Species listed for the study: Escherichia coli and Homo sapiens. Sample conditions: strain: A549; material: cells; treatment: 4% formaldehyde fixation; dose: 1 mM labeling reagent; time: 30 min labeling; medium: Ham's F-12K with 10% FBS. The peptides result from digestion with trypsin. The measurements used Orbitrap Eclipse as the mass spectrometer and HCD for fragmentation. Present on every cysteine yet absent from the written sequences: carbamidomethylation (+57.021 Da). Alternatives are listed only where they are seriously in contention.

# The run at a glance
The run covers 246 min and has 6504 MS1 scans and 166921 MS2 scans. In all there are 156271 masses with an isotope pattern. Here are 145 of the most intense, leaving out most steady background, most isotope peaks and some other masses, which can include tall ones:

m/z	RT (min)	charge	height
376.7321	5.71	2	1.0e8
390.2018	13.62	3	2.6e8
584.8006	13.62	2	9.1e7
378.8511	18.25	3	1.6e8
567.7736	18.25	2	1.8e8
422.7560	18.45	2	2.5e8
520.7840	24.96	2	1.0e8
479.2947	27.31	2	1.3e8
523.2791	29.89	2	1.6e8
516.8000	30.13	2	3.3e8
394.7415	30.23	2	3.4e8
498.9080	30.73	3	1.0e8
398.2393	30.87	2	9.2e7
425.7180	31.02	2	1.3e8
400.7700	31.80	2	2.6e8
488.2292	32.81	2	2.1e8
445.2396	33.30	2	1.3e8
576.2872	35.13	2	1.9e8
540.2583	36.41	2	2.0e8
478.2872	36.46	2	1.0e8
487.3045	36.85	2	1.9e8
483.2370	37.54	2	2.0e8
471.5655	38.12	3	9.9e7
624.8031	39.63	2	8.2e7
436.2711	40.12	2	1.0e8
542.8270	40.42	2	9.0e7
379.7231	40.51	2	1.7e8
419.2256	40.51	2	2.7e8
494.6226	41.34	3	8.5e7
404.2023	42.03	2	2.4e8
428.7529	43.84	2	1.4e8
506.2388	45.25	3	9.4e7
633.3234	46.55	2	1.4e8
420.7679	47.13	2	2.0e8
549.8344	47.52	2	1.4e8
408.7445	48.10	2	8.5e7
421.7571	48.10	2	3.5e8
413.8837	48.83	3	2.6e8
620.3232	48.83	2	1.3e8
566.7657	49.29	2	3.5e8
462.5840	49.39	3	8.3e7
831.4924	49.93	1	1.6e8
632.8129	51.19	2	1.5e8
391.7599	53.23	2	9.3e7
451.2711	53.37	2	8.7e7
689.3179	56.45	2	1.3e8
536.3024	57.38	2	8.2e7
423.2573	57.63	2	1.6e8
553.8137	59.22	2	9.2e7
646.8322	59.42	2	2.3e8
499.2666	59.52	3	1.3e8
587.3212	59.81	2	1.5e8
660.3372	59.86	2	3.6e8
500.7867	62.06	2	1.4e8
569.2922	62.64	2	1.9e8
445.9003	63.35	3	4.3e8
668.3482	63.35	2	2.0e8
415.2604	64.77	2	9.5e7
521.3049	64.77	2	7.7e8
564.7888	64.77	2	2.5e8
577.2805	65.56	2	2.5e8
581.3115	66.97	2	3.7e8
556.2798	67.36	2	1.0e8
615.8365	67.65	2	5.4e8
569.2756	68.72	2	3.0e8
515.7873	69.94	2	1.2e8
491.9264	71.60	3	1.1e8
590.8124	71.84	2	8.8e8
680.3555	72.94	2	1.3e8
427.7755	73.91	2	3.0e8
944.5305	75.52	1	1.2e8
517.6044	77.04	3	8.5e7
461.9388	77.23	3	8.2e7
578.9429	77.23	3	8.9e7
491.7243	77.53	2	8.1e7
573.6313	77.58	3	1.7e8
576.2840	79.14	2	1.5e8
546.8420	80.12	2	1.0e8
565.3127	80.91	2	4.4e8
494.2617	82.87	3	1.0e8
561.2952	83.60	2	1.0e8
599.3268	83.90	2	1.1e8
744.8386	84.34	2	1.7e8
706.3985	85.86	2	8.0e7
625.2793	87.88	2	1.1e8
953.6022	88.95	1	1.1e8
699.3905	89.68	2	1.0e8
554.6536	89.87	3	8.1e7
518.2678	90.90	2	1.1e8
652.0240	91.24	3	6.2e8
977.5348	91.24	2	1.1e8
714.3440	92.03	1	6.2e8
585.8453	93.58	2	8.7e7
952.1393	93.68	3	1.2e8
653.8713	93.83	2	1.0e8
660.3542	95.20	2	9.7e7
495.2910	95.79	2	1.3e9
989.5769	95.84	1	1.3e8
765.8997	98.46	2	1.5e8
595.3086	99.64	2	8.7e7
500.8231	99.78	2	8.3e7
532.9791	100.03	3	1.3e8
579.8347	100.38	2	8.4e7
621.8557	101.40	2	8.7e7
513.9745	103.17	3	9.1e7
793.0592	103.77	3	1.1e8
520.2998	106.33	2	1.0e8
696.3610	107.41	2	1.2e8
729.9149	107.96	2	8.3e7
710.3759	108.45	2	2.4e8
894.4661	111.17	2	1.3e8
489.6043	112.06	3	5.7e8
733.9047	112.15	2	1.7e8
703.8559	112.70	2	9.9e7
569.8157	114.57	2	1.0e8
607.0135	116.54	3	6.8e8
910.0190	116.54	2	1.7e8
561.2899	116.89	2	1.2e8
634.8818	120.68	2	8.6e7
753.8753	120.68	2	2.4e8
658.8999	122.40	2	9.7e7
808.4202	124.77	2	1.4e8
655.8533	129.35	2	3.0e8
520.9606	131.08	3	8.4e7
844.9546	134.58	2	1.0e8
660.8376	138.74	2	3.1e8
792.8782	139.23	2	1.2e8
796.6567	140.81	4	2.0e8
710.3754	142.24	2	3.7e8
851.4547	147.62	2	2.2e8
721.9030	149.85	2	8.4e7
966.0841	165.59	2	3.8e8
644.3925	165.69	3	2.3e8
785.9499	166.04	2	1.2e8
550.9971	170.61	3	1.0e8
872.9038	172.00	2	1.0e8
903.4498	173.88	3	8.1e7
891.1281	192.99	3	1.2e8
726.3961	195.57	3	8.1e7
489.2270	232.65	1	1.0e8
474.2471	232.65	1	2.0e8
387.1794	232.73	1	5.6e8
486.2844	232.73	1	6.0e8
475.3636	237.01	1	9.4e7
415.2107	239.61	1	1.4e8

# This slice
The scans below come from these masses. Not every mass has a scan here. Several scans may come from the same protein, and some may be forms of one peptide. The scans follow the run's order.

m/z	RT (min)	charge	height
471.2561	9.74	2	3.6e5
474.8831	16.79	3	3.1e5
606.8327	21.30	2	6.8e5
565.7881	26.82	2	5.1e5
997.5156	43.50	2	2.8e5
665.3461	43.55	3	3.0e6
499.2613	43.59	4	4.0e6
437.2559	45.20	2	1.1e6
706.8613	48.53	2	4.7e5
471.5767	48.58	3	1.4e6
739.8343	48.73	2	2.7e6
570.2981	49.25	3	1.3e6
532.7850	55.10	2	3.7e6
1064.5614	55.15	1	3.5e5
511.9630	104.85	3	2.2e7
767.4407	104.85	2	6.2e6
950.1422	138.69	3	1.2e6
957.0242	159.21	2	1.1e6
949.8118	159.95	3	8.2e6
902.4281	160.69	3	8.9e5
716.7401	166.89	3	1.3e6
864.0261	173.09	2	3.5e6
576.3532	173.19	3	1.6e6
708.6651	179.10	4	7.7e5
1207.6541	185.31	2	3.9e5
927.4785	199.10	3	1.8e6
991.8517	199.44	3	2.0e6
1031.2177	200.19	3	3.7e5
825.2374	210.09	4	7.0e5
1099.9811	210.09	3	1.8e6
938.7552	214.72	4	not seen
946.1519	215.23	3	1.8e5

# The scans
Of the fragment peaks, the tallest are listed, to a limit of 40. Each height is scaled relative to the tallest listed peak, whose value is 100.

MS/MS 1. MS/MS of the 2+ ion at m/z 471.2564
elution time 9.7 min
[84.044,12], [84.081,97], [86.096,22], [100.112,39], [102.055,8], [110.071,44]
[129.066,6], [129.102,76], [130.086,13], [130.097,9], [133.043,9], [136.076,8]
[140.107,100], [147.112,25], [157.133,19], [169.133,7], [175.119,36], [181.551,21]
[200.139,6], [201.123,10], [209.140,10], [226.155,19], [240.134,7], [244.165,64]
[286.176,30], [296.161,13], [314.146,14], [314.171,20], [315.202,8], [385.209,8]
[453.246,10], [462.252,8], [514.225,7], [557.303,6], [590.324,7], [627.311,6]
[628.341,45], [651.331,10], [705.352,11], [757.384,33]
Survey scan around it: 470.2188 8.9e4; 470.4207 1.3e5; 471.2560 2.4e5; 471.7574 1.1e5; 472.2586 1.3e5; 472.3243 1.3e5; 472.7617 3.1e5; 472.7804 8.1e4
Possible sequences: {"K(prop)EANQAPK": "medium, 80%", "(prop)-KEANQAPK": "very low, 10%"}
Too few site-determining ions to place the modification firmly.
Peak assignments for the leading candidate:
147.112,y1
244.165,y2
315.202,y3
557.303,y5
628.341,y6
757.384,y7
314.171,b2
385.209,b3
627.311,b5
129.102,y1-H2O
130.086,y1-NH3
226.155,y2-H2O
296.161,b2-H2O
157.133,a1
286.176,a2
462.252,p-H2O²⁺
314.146,ANQ internal
84.044,Imm-E-H2O
84.081,Imm-K-NH3
102.055,Imm-E

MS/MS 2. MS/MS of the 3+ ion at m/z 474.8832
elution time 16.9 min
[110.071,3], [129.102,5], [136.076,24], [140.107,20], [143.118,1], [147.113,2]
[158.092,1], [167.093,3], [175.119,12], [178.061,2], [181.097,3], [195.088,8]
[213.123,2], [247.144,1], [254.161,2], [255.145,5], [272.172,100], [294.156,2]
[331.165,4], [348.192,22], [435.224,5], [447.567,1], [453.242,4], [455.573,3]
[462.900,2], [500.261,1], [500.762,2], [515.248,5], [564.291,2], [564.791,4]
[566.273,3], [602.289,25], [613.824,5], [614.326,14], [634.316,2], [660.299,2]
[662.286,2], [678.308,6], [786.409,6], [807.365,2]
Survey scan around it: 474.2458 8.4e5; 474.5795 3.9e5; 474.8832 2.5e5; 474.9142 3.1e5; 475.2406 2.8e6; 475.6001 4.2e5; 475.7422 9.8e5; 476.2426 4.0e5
Possible sequences: {"VAGDCLDEKQCK": "fairly high, 90%"}
Peak assignments:
147.113,y1
807.365,y6
662.286,y11²⁺
129.102,y1-H2O
143.118,a2

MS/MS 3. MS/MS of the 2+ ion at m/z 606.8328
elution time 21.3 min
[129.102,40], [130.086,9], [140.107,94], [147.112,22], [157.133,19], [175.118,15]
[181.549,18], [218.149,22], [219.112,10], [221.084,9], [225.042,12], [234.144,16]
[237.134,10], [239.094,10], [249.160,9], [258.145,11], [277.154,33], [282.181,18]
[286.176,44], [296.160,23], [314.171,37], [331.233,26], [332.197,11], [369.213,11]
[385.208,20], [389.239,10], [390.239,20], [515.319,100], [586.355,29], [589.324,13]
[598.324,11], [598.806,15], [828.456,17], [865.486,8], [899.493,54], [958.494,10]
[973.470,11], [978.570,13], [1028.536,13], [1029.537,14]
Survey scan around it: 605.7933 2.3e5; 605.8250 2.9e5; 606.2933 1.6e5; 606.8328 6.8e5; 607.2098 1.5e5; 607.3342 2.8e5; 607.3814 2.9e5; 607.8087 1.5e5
Possible sequences: {"K(prop)EANQAPK(prop)SK": "fairly high, 85%"}
Peak assignments:
147.112,y1
234.144,y2
515.319,y4
586.355,y5
828.456,y7
899.493,y8
1028.536,y9
314.171,b2
385.208,b3
129.102,y1-H2O
130.086,y1-NH3
296.160,b2-H2O
157.133,a1
286.176,a2
598.324,p-NH3²⁺
282.181,PK(prop) internal
369.213,PK(prop)S internal
1029.537,y9 M+1

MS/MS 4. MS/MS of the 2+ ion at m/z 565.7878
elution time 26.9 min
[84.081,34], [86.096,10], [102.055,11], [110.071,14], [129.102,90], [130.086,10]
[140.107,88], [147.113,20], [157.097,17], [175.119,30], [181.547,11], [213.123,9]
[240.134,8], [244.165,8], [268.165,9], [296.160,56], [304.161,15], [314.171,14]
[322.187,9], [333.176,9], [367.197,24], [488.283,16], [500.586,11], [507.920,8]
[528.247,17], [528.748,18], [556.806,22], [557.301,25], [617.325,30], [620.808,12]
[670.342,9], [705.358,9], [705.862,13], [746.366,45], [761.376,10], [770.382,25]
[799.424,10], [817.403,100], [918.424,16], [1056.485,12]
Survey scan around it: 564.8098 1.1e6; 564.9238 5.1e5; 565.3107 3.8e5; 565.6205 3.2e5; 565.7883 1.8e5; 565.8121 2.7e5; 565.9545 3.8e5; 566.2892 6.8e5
Possible sequences: {"EK(prop)AEEK(prop)ER": "fairly high, 90%"}
Peak assignments:
175.119,y1
304.161,y2
488.283,y3
617.325,y4
746.366,y5
817.403,y6
314.171,b2
296.160,b2-H2O
367.197,b3-H2O
102.055,a1

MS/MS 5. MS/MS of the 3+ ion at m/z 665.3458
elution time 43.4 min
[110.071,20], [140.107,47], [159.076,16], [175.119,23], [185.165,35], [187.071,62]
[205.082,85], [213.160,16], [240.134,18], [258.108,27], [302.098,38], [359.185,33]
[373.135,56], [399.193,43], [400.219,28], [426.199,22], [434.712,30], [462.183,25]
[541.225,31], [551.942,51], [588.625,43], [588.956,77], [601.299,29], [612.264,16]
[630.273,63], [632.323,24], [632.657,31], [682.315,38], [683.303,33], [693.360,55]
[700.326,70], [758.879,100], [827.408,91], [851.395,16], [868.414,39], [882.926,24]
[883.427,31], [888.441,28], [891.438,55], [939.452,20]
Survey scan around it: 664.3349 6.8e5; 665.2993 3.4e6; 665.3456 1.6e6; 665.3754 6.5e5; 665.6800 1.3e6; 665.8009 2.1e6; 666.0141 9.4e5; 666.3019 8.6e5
Possible sequences: {"VLQHMK(prop)AVQADQERER": "low, 40%"}
Peak assignments:
175.119,y1
359.185,y5²⁺
601.299,y10²⁺
693.360,y11²⁺
758.879,y12²⁺
827.408,y13²⁺
551.942,y13³⁺
891.438,y14²⁺
632.323,y15³⁺
213.160,b2
882.926,y14-NH3²⁺
185.165,a2
373.135,DQE internal
110.071,Imm-H
632.657,y15³⁺ M+1
883.427,y14-NH3²⁺ M+1

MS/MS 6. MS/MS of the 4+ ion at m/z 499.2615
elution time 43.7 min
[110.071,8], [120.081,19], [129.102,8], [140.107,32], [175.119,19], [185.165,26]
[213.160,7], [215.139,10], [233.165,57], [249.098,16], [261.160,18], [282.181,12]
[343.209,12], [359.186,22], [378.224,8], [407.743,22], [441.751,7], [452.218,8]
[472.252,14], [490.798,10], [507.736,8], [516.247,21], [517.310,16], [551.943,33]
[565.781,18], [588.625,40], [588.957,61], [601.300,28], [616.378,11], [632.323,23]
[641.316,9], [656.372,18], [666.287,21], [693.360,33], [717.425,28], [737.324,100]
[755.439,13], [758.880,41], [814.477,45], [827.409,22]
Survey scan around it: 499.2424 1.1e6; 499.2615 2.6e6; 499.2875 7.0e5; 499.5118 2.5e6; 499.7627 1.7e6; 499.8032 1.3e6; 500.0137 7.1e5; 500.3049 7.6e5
Possible sequences: {"VLQHMK(prop)AVQADQERER": "fairly high, 90%"}
Peak assignments:
175.119,y1
359.186,y5²⁺
452.218,y7²⁺
516.247,y8²⁺
565.781,y9²⁺
601.300,y10²⁺
693.360,y11²⁺
758.880,y12²⁺
827.409,y13²⁺
551.943,y13³⁺
632.323,y15³⁺
213.160,b2
507.736,y8-NH3²⁺
185.165,a2
110.071,Imm-H

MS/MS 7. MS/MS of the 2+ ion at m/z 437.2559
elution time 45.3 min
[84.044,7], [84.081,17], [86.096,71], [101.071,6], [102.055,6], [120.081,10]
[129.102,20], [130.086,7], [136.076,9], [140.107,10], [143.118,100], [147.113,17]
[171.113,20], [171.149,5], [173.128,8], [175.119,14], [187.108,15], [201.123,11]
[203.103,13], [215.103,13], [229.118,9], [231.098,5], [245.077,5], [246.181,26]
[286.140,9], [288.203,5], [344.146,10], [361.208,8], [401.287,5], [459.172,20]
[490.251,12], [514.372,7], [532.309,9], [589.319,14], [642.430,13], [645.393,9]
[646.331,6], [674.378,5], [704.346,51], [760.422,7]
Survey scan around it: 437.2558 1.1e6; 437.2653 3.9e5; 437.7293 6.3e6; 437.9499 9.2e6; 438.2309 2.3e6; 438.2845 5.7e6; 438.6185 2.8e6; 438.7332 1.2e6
Possible sequences: {"LDLSK(prop)NK": "medium, 65%", "VEISNAIK": "very low, 10%"}
The fragments do not clearly separate these candidates.
Peak assignments for the leading candidate:
147.113,y1
532.309,y4
645.393,y5
760.422,y6
229.118,b2
129.102,y1-H2O
130.086,y1-NH3
201.123,a2
84.081,Imm-K-NH3
86.096,Imm-L/I

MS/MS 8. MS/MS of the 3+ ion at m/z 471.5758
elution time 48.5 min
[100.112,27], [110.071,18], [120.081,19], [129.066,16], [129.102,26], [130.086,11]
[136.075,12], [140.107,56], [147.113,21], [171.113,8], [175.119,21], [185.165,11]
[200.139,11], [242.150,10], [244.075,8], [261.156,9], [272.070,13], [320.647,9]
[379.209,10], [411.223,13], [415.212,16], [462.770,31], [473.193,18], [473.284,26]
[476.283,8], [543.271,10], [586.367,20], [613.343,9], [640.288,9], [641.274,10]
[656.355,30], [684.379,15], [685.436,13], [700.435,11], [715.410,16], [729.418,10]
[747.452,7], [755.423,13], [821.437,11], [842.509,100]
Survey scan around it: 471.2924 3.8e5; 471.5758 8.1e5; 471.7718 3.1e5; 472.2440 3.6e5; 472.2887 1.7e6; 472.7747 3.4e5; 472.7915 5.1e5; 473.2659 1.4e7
Possible sequences: {"QCANK(prop)VLQHMK": "fairly high, 85%"}
Peak assignments:
147.113,y1
415.212,y3
543.271,y4
656.355,y5
755.423,y6
129.102,y1-H2O
130.086,y1-NH3
272.070,b2-NH3
640.288,b5-H2O
641.274,b5-NH3
320.647,b5-H2O²⁺
379.209,LQH internal
110.071,Imm-H

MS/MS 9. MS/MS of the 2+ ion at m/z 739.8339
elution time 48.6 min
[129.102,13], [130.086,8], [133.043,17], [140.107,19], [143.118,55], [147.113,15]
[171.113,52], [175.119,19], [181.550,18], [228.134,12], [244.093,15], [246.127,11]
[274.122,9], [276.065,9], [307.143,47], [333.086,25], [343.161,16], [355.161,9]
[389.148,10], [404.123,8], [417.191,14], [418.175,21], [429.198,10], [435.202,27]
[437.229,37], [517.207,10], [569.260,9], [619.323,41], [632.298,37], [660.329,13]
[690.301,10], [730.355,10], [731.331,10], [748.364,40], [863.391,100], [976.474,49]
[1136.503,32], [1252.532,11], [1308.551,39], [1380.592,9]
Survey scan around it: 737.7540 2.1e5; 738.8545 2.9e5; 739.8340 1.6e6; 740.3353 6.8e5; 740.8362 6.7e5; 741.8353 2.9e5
Relative to scan 2, this peptide measures about 56.03 Da heavier. Recurring here: scan 2's y1. Shifted by that mass, divided by the ion's charge: scan 2's y6 to 863.391, y11²⁺ to 690.301.
Possible sequences: {"VAGDCLDEK(prop)QCK": "fairly high, 90%"}
Peak assignments:
147.113,y1
307.143,y2
435.202,y3
619.323,y4
748.364,y5
863.391,y6
976.474,y7
1136.503,y8
1308.551,y10
690.301,y11²⁺
171.113,b2
228.134,b3
343.161,b4
129.102,y1-H2O
130.086,y1-NH3
417.191,y3-H2O
418.175,y3-NH3
730.355,y5-H2O
143.118,a2
244.093,AGD internal
246.127,CL-CO internal
274.122,CL internal
276.065,DC internal
333.086,GDC internal
389.148,DCL internal
404.123,AGDC internal
429.198,DEK(prop) internal
133.043,Imm-C(cam)

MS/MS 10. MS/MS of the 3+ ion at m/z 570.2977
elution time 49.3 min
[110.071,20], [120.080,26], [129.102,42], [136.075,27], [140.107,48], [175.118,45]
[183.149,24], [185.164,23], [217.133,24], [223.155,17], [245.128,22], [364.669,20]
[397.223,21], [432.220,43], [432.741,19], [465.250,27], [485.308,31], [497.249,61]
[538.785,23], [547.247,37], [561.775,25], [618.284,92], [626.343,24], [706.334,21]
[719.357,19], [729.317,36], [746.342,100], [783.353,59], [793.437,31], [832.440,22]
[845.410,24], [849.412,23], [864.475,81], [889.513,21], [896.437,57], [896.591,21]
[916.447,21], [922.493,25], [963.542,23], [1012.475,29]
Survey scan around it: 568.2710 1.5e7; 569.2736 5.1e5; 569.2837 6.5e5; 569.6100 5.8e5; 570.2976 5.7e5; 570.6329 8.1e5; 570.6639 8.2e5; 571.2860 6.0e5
Possible sequences: {"VLQHMK(prop)AVQADQER": "fairly high, 90%"}
Peak assignments:
175.118,y1
432.220,y3
547.247,y4
618.284,y5
746.342,y6
845.410,y7
916.447,y8
793.437,b6
397.223,b6²⁺
864.475,b7
432.741,b7²⁺
963.542,b8
729.317,y6-NH3
364.669,y6-H2O²⁺
185.164,a2
110.071,Imm-H

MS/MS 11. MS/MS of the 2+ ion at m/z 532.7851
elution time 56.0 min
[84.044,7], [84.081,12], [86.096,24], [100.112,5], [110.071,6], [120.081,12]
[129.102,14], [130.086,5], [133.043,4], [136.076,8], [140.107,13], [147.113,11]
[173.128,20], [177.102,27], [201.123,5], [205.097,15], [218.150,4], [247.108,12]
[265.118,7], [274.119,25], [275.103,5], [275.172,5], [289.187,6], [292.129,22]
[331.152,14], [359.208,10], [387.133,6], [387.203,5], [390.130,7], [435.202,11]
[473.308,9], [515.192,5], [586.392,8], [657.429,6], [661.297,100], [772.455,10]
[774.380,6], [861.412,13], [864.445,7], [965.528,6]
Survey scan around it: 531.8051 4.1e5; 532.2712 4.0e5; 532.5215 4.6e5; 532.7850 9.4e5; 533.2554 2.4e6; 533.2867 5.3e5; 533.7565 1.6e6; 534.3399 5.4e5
Possible sequences: {"EYDALK(prop)AAK": "fairly high, 90%"}
Peak assignments:
147.113,y1
218.150,y2
289.187,y3
473.308,y4
586.392,y5
657.429,y6
772.455,y7
129.102,y1-H2O
130.086,y1-NH3
201.123,y2-NH3
275.103,b2-H2O
390.130,b3-H2O
265.118,a2
84.044,Imm-E-H2O
84.081,Imm-K-NH3
86.096,Imm-L/I
136.076,Imm-Y

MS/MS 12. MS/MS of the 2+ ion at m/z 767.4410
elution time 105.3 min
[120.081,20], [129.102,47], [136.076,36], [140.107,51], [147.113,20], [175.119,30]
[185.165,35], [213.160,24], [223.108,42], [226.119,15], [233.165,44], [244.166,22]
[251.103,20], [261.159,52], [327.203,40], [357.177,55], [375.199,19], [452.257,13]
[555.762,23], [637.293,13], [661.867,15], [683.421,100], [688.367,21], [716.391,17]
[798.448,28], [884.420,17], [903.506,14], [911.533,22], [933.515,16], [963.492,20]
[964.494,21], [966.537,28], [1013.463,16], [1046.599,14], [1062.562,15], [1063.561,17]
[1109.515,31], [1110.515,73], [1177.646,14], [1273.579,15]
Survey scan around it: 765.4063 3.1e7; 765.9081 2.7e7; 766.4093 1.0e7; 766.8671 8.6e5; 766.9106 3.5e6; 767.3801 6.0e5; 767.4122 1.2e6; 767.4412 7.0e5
Possible sequences: {"LVNLQHLDLLNNK": "high, 99%"}
Peak assignments:
147.113,y1
261.159,y2
375.199,y3
716.391,y6
966.537,y8
213.160,b2
327.203,b3
933.515,b8
1046.599,b9
129.102,y1-H2O
185.165,a2

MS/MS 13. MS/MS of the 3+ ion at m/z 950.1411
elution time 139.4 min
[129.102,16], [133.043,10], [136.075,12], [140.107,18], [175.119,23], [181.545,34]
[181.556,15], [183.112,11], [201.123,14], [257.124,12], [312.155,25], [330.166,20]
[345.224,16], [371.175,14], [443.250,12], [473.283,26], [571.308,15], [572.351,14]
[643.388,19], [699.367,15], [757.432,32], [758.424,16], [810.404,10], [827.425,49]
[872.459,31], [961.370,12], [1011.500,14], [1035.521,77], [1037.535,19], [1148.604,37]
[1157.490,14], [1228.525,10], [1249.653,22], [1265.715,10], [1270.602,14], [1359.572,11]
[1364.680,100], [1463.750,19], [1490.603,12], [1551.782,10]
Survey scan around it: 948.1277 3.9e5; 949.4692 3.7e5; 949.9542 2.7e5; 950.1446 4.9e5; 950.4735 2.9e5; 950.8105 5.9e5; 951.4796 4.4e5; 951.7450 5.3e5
Possible sequences: {"VTELQQQPLCTSVN(deam)TIYDNAVQGLR": "high, 99%"}
Peak assignments:
175.119,y1
345.224,y3
473.283,y4
572.351,y5
643.388,y6
757.432,y7
872.459,y8
1035.521,y9
1148.604,y10
1249.653,y11
1364.680,y12
1463.750,y13
1011.500,y18²⁺
201.123,b2
330.166,b3
443.250,b4
571.308,b5
699.367,b6
827.425,b7
183.112,b2-H2O
312.155,b3-H2O
810.404,b7-NH3
257.124,QQ internal
371.175,PLC internal
133.043,Imm-C(cam)
136.075,Imm-Y

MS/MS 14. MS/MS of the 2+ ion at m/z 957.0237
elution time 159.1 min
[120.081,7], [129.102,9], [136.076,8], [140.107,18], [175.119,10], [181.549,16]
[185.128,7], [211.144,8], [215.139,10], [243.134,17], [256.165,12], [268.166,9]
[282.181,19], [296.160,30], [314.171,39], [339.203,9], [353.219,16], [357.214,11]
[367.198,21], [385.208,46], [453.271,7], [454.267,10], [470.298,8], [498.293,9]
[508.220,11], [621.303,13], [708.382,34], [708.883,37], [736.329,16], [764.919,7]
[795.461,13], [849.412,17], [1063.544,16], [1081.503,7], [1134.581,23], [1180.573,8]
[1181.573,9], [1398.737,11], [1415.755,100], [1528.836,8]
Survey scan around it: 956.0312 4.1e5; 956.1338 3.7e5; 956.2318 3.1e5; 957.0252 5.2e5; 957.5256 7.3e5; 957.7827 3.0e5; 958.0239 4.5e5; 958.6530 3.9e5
Possible sequences: {"ELAALPK(prop)ATILDLSCNK": "fairly high, 90%"}
Peak assignments:
508.220,y4
621.303,y5
736.329,y6
849.412,y7
1063.544,y9
1134.581,y10
1415.755,y12
708.382,y12²⁺
1528.836,y13
764.919,y13²⁺
243.134,b2
314.171,b3
385.208,b4
498.293,b5
129.102,y1-H2O
1398.737,y12-NH3
296.160,b3-H2O
367.198,b4-H2O
215.139,a2
357.214,a4
470.298,a5
185.128,LA internal
211.144,LP internal
256.165,K(prop)A internal
282.181,PK(prop) internal
353.219,PK(prop)A internal
454.267,PK(prop)AT internal
708.883,y12²⁺ M+1

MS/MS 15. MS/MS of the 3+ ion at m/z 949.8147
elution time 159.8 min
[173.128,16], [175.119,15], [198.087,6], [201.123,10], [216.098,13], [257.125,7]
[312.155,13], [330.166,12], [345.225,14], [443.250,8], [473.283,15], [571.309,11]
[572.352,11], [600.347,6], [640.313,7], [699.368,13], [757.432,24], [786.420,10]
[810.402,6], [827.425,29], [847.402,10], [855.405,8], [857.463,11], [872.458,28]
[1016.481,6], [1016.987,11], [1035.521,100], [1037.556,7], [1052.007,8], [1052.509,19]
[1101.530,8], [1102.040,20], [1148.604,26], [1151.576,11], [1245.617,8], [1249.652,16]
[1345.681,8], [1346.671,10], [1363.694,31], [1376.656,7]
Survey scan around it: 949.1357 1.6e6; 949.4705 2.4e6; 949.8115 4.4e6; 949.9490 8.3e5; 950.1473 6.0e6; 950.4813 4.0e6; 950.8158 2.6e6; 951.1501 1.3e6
Relative to scan 13, the neutral mass is about 0.98 Da lighter. The peaks in common include scan 13's y3, y4, y5, y7, y8, y9, y10 and y11. Shifted by that mass: that scan's y12 to 1363.694.
Possible sequences: {"VTELQQQPLCTSVNTIYDNAVQGLR": "high, 99%"}
Peak assignments:
175.119,y1
345.225,y3
473.283,y4
572.352,y5
757.432,y7
872.458,y8
1035.521,y9
1148.604,y10
1249.652,y11
1363.694,y12
201.123,b2
330.166,b3
443.250,b4
571.309,b5
699.368,b6
827.425,b7
1037.556,b9
1345.681,y12-H2O
1346.671,y12-NH3
312.155,b3-H2O
810.402,b7-NH3
173.128,a2
198.087,NT-H2O internal
216.098,NT internal
257.125,QQ internal

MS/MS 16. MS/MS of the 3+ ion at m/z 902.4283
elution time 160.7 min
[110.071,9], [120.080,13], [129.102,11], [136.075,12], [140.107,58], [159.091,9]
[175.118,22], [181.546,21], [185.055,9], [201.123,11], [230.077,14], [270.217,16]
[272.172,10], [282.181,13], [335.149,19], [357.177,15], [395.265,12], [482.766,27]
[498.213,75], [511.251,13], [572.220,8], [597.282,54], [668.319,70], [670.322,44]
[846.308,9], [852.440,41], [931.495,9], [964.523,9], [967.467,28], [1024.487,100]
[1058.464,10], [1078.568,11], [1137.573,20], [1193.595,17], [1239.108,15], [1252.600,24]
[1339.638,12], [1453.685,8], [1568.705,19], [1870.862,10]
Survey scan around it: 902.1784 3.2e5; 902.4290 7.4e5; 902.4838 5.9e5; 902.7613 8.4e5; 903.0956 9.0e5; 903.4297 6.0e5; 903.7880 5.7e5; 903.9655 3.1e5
Possible sequences: {"DNPK(prop)IVHAFDMEDLGDK(prop)AVYCR": "fairly high, 90%"}
Peak assignments:
175.118,y1
335.149,y2
498.213,y3
597.282,y4
668.319,y5
852.440,y6
967.467,y7
1024.487,y8
1137.573,y9
1252.600,y10
230.077,b2
511.251,b4
931.495,b8
1078.568,b9
1193.595,b10
1453.685,b12
1568.705,b13
282.181,PK(prop) internal
357.177,GDK(prop) internal
395.265,PK(prop)I internal
110.071,Imm-H
120.080,Imm-F
136.075,Imm-Y

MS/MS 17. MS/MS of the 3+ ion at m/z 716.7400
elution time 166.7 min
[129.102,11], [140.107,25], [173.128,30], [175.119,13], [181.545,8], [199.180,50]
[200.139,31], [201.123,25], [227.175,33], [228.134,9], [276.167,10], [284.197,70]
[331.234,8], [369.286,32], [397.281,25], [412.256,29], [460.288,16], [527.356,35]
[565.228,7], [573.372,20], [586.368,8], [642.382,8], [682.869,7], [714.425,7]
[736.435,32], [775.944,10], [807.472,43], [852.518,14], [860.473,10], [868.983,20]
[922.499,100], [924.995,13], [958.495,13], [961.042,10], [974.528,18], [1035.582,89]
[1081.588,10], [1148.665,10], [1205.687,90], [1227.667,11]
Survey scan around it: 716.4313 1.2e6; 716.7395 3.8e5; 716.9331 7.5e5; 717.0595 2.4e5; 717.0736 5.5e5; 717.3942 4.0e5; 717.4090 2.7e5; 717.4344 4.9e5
Possible sequences: {"NLK(prop)WLDLKDNPLDPVLAK": "low, 40%"}
Peak assignments:
331.234,y3
527.356,y5
642.382,y6
852.518,y8
1081.588,y10
775.944,y14²⁺
868.983,y15²⁺
961.042,y16²⁺
228.134,b2
412.256,b3
129.102,y1-H2O
201.123,y2-NH3
860.473,y15-NH3²⁺
922.499,b7-NH3
200.139,a2
284.197,VLA internal

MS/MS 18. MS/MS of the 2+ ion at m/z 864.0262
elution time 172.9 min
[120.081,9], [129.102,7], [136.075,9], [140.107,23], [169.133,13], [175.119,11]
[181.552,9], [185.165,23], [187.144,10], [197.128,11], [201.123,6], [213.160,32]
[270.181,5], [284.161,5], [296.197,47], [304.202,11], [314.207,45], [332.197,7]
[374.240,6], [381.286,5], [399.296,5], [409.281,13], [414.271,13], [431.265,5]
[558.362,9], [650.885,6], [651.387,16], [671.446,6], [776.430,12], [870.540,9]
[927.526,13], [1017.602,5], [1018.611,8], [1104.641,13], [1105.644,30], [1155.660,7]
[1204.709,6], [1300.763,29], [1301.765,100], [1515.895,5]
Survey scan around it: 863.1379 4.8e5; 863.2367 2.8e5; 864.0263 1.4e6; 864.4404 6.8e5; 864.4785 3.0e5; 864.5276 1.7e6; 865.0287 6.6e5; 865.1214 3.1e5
Possible sequences: {"LVTLPVSFAQLK(prop)NLK": "fairly high, 90%"}
Peak assignments:
374.240,y3
558.362,y4
671.446,y5
870.540,y7
1017.602,y8
1104.641,y9
1300.763,y11
650.885,y11²⁺
213.160,b2
314.207,b3
129.102,y1-H2O
296.197,b3-H2O
409.281,b4-H2O
185.165,a2
169.133,PV-CO internal
197.128,PV internal
201.123,VT internal
284.161,PVS internal
120.081,Imm-F

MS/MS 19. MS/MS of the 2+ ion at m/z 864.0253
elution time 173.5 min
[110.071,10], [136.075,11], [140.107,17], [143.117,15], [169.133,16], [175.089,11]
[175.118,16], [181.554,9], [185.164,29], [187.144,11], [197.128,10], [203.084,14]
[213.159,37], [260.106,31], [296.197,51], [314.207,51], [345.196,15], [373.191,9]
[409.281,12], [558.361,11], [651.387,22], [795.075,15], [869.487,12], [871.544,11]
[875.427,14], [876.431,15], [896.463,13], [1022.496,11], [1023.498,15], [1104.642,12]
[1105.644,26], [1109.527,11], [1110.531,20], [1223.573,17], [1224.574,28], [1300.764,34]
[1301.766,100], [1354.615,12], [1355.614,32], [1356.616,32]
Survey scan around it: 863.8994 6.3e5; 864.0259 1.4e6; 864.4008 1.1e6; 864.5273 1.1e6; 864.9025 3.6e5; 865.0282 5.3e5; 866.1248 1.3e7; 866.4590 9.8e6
Possible sequences: {"LVTLPVSFAQLKNLK(prop)": "very low, 30%", "LVTLPVSFAQLK(prop)NLK": "very low, 10%"}
Too few site-determining ions to place the modification firmly.
Peak assignments for the leading candidate:
558.361,y4
1104.642,y9
1300.764,y11
213.159,b2
314.207,b3
296.197,b3-H2O
409.281,b4-H2O
185.164,a2

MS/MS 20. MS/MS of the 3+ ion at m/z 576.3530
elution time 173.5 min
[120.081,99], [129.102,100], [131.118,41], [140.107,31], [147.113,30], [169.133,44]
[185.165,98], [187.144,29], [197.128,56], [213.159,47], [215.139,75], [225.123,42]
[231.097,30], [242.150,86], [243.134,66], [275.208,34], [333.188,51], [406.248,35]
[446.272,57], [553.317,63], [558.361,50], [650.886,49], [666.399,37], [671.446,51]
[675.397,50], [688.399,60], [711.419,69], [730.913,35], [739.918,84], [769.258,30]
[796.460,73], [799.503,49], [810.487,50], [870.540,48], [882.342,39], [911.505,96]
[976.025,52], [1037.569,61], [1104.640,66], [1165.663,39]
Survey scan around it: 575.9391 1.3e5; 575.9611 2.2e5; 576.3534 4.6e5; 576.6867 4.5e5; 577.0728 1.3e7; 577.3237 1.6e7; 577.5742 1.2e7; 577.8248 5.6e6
Same neutral mass as scan 18, at another charge. Shared peaks include scan 18's b2, y4, y5, y7, y9 and y11²⁺.
Possible sequences: {"LVTLPVSFAQLK(prop)NLK": "fairly high, 90%"}
Peak assignments:
147.113,y1
558.361,y4
671.446,y5
799.503,y6
870.540,y7
1104.640,y9
650.886,y11²⁺
213.159,b2
129.102,y1-H2O
185.165,a2
120.081,Imm-F

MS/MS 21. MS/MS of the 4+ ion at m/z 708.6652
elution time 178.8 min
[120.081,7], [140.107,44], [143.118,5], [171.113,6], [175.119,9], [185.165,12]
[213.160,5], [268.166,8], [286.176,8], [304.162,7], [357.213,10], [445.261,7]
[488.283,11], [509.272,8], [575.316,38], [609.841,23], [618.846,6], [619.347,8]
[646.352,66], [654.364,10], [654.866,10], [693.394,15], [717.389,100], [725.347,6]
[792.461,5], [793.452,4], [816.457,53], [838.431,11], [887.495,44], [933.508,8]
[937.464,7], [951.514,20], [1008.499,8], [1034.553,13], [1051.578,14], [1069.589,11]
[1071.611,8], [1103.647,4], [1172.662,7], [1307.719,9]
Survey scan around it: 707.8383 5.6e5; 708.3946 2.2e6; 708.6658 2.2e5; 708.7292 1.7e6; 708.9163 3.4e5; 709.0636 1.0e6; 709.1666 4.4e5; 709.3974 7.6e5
Possible sequences: {"LVNLQHLDLLN(deam)NKLVTLPVSFAQLK": "low, 40%", "LVNLQHLDLLNN(deam)KLVTLPVSFAQLK": "very low, 35%"}
Too few site-determining ions to place the modification firmly.
Peak assignments for the leading candidate:
693.394,y6
792.461,y7
445.261,y8²⁺
1103.647,y10
213.160,b2
933.508,b8
185.165,a2
120.081,Imm-F

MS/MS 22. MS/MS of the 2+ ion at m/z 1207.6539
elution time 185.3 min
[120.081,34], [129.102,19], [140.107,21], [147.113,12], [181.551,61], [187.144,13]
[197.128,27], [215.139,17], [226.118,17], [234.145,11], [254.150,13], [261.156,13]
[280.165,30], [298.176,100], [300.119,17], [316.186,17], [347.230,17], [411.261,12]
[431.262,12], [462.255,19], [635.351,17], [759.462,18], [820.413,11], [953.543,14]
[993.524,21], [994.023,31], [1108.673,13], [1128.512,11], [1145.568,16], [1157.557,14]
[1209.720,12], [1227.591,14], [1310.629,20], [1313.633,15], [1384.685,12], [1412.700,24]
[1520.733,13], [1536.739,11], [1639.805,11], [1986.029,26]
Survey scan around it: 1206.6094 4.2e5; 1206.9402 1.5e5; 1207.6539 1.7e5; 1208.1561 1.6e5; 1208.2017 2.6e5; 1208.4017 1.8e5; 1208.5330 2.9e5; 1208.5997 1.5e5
Possible sequences: {"LTTLPSDFCGLTHLVK(prop)LDLSK": "fairly high, 85%"}
Peak assignments:
147.113,y1
234.145,y2
347.230,y3
462.255,y4
759.462,y6
1108.673,y9
1209.720,y10
1986.029,y17
993.524,y17²⁺
215.139,b2
316.186,b3
129.102,y1-H2O
197.128,b2-H2O
298.176,b3-H2O
411.261,b4-H2O
187.144,a2
300.119,PSD internal
120.081,Imm-F
994.023,y17²⁺ M+1

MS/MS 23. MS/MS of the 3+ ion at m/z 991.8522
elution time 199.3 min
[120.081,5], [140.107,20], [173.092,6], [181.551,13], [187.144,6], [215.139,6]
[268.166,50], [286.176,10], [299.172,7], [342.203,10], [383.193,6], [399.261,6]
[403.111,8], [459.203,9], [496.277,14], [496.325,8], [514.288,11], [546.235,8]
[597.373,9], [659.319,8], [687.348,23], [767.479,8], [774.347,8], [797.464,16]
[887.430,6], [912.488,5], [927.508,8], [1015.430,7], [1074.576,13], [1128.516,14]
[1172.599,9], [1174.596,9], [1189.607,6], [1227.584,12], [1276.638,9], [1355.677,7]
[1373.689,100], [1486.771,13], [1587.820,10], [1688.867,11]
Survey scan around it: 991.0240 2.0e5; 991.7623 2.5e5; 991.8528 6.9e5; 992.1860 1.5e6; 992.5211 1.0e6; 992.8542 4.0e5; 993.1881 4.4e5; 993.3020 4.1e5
Possible sequences: {"ATILDLSCNK(prop)LTTLPSDFCGLTHLVK": "fairly high, 90%"}
Peak assignments:
496.325,y4
597.373,y5
767.479,y7
927.508,y8
1074.576,y9
1189.607,y10
1276.638,y11
1373.689,y12
687.348,y12²⁺
1486.771,y13
1587.820,y14
1688.867,y15
173.092,b2
286.176,b3
399.261,b4
514.288,b5
1172.599,b10
1355.677,y12-H2O
268.166,b3-H2O
496.277,b5-H2O
187.144,TI-CO internal
215.139,TI internal
299.172,NK(prop) internal
342.203,ILD internal
459.203,CNK(prop) internal
546.235,SCNK(prop) internal
120.081,Imm-F

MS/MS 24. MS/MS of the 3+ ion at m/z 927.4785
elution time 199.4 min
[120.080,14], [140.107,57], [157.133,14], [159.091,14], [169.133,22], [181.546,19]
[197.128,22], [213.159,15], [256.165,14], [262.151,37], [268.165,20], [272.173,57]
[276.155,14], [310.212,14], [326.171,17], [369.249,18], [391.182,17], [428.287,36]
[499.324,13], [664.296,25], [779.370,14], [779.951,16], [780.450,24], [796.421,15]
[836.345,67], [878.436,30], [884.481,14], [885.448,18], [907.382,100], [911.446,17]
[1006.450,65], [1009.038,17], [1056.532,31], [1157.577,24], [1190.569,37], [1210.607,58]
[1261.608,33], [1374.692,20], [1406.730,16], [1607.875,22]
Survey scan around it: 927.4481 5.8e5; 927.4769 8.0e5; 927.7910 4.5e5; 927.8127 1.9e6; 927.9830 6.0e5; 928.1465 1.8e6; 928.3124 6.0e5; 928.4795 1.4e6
Possible sequences: {"WLDLKDNPLDPVLAK(prop)VAGDCLDEK": "low, 40%"}
Peak assignments:
276.155,y2
391.182,y3
664.296,y5
836.345,y7
907.382,y8
1006.450,y9
1190.569,y10
1261.608,y11
1374.692,y12
885.448,b7
1210.607,b10
1406.730,b12
272.173,a2
169.133,PV-CO internal
197.128,PV internal
213.159,VL internal
256.165,AK(prop) internal
310.212,PVL internal
326.171,PLD internal
369.249,LAK(prop) internal
159.091,Imm-W

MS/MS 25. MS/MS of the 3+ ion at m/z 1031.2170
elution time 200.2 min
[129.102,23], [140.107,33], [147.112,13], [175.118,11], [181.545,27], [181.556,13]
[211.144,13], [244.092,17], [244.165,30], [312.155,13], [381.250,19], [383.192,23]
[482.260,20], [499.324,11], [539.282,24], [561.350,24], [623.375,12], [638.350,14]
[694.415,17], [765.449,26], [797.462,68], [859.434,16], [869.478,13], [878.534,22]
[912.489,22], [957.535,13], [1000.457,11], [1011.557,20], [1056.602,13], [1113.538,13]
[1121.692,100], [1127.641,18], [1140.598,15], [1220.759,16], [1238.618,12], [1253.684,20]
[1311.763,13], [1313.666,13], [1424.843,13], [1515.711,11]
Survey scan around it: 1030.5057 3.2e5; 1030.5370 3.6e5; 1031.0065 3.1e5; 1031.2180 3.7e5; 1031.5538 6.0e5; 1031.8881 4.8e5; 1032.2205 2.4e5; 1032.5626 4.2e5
Possible sequences: {"DKLDGNELDLSLSDLNEVPVK(prop)ELAALPK": "very low, 30%"}
Peak assignments:
147.112,y1
244.165,y2
499.324,y5
1121.692,y10
561.350,y10²⁺
1220.759,y11
1000.457,b9
1113.538,b10
1313.666,b12
1515.711,b14
129.102,y1-H2O
381.250,PVK(prop) internal
623.375,PVK(prop)EL internal
694.415,PVK(prop)ELA internal

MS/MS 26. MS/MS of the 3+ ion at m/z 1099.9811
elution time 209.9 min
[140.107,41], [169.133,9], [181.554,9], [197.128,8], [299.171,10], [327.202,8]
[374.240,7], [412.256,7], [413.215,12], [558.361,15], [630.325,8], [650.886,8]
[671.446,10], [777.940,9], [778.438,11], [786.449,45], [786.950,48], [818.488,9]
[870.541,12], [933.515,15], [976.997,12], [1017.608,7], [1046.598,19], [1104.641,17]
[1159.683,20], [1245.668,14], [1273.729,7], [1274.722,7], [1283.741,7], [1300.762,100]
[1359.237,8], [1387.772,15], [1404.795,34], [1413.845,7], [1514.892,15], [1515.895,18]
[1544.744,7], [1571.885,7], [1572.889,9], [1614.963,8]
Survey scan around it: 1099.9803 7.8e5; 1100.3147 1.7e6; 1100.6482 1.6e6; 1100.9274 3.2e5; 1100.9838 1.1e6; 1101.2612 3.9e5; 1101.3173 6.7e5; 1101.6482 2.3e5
Compared with scan 18, the neutral mass is about 1570.88 Da heavier. Recurring here: that scan's y3, y4, y5, y7, y8, y9, y11 and y11²⁺.
Possible sequences: {"LVNLQHLDLLNNK(prop)LVTLPVSFAQLK(prop)NLK": "fairly high, 90%"}
Peak assignments:
374.240,y3
558.361,y4
671.446,y5
870.541,y7
1017.608,y8
1104.641,y9
1300.762,y11
650.886,y11²⁺
1413.845,y12
1514.892,y13
327.202,b3
818.488,b7
933.515,b8
1046.598,b9
1159.683,b10
1273.729,b11
1387.772,b12
1571.885,b13
786.449,b13²⁺
1283.741,y11-NH3
777.940,b13-NH3²⁺
169.133,PV-CO internal
197.128,PV internal
299.171,NK(prop) internal
412.256,NK(prop)L internal
413.215,NNK(prop) internal
630.325,PVSFAQ internal
778.438,b13-NH3²⁺ M+1
786.950,b13²⁺ M+1
1274.722,b11 M+1
1515.895,y13 M+1
1572.889,b13 M+1

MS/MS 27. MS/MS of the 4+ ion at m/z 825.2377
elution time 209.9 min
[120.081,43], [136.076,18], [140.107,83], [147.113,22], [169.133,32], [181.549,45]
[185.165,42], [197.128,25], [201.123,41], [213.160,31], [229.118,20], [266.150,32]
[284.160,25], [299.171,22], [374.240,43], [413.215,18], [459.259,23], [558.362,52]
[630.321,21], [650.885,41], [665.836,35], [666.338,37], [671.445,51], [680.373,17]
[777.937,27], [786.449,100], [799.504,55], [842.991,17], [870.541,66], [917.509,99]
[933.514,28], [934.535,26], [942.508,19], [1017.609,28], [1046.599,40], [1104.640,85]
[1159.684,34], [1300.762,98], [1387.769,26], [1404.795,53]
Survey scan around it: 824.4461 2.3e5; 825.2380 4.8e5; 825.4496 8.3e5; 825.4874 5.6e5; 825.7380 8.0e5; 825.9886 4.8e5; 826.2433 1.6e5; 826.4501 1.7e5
The same neutral mass as scan 26, in a different charge state and at about the same time. Recurring here: scan 26's y3, y4, y5, y7, y8, y9, y11 and y11²⁺.
Possible sequences: {"LVNLQHLDLLNNK(prop)LVTLPVSFAQLK(prop)NLK": "fairly high, 90%"}
Peak assignments:
147.113,y1
374.240,y3
558.362,y4
671.445,y5
799.504,y6
870.541,y7
1017.609,y8
1104.640,y9
1300.762,y11
650.885,y11²⁺
213.160,b2
933.514,b8
1046.599,b9
1159.684,b10
1387.769,b12
786.449,b13²⁺
842.991,b14²⁺
777.937,b13-NH3²⁺
934.535,b16-NH3²⁺
185.165,a2
169.133,PV-CO internal
197.128,PV internal
201.123,VT internal
229.118,LD internal
266.150,PVS-H2O internal
284.160,PVS internal
299.171,NK(prop) internal
413.215,NNK(prop) internal
630.321,PVSFAQ internal
120.081,Imm-F

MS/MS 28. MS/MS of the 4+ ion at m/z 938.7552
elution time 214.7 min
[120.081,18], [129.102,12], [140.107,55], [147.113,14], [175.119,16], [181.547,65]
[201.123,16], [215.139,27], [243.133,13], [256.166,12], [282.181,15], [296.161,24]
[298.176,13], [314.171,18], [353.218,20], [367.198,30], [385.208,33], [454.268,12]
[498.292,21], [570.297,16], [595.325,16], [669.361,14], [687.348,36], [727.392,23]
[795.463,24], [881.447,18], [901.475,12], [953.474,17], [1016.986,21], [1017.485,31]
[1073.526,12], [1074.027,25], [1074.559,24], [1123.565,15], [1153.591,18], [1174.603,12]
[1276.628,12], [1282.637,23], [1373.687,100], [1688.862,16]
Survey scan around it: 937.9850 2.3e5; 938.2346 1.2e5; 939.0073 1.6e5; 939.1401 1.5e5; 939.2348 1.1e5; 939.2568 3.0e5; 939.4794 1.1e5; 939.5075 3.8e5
Possible sequences: {"ELAALPK(prop)ATILDLSCNK(prop)LTTLPSDFCGLTHLVK": "very low, 35%"}
Peak assignments:
147.113,y1
1276.628,y11
1373.687,y12
687.348,y12²⁺
1688.862,y15
901.475,y16²⁺
243.133,b2
314.171,b3
385.208,b4
498.292,b5
129.102,y1-H2O
296.161,b3-H2O
367.198,b4-H2O
215.139,a2
201.123,LS internal
256.166,K(prop)A internal
282.181,PK(prop) internal
298.176,LPS internal
353.218,PK(prop)A internal
454.268,PK(prop)AT internal
120.081,Imm-F

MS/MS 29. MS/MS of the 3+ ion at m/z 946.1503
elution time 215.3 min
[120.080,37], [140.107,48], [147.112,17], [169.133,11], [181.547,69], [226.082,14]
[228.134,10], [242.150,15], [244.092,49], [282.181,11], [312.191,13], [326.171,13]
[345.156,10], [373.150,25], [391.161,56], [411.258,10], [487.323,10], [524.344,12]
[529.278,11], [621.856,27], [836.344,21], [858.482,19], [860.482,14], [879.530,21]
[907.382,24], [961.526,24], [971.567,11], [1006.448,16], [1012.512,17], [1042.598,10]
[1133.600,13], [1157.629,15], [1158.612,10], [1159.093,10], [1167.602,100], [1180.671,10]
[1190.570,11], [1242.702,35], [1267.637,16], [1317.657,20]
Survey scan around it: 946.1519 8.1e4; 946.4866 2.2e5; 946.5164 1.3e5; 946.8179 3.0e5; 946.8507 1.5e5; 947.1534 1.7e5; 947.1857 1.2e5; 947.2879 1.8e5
Possible sequences: {"WLDLK(prop)DNPLDPVLAK(prop)VAGDCLDEK": "very low, 35%"}
Peak assignments:
147.112,y1
836.344,y7
907.382,y8
1006.448,y9
1190.570,y10
1133.600,b9-H2O

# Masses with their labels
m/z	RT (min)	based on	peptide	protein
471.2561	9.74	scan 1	K(prop)EANQAPK (site uncertain)	LRRC59
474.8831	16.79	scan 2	VAGDCLDEKQCK	LRRC59
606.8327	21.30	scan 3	K(prop)EANQAPK(prop)SK	LRRC59
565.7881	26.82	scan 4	EK(prop)AEEK(prop)ER	LRRC59
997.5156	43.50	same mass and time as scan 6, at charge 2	VLQHMK(prop)AVQADQERER	LRRC59
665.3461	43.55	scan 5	VLQHMK(prop)AVQADQERER (only a guess)	LRRC59, if the peptide is right
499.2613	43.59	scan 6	VLQHMK(prop)AVQADQERER	LRRC59
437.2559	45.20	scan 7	LDLSK(prop)NK (uncertain)	LRRC59 (or a close relative), if the peptide is right
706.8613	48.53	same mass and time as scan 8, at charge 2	QCANK(prop)VLQHMK	LRRC59
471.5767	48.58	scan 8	QCANK(prop)VLQHMK	LRRC59
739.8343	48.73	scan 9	VAGDCLDEK(prop)QCK	LRRC59
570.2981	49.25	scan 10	VLQHMK(prop)AVQADQER	LRRC59
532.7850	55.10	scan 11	EYDALK(prop)AAK	LRRC59
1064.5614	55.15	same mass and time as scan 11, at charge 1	EYDALK(prop)AAK	LRRC59
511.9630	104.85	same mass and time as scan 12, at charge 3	LVNLQHLDLLNNK	LRRC59
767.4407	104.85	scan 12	LVNLQHLDLLNNK	LRRC59
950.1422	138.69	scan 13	VTELQQQPLCTSVN(deam)TIYDNAVQGLR	LRRC59
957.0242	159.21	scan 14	ELAALPK(prop)ATILDLSCNK	LRRC59
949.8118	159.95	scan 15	VTELQQQPLCTSVNTIYDNAVQGLR	LRRC59
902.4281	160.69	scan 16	DNPK(prop)IVHAFDMEDLGDK(prop)AVYCR	CISD1
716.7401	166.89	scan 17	NLK(prop)WLDLKDNPLDPVLAK (only a guess)	LRRC59, if the peptide is right
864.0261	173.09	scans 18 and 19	LVTLPVSFAQLK(prop)NLK	LRRC59
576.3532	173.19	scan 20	LVTLPVSFAQLK(prop)NLK	LRRC59
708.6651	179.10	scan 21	LVNLQHLDLLN(deam)NKLVTLPVSFAQLK (only a guess)	LRRC59, if the peptide is right
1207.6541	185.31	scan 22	LTTLPSDFCGLTHLVK(prop)LDLSK	LRRC59
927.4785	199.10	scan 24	WLDLKDNPLDPVLAK(prop)VAGDCLDEK (only a guess)	LRRC59, if the peptide is right
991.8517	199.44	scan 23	ATILDLSCNK(prop)LTTLPSDFCGLTHLVK	LRRC59
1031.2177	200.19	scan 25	DKLDGNELDLSLSDLNEVPVK(prop)ELAALPK (only a guess)	LRRC59, if the peptide is right
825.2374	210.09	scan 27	LVNLQHLDLLNNK(prop)LVTLPVSFAQLK(prop)NLK	LRRC59
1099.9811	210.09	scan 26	LVNLQHLDLLNNK(prop)LVTLPVSFAQLK(prop)NLK	LRRC59
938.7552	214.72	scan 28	ELAALPK(prop)ATILDLSCNK(prop)LTTLPSDFCGLTHLVK (only a guess)	LRRC59, if the peptide is right
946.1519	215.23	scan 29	WLDLK(prop)DNPLDPVLAK(prop)VAGDCLDEK (only a guess)	LRRC59, if the peptide is right

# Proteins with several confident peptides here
- Scans 1, 2, 3, 4, 6, 8, 9, 10, 11, 12, 13, 14, 15, 18, 20, 22, 23, 26 and 27: 15 peptides of Leucine-rich repeat-containing protein 59 (LRRC59, Q96AG4). These scans cover residues 34-71, 84-111, 127-159, 191-198, 202-210, 219-228 and 268-292 of its 307 residues. Scans 5, 7, 17, 19, 21, 24, 25, 28 and 29 may belong here too.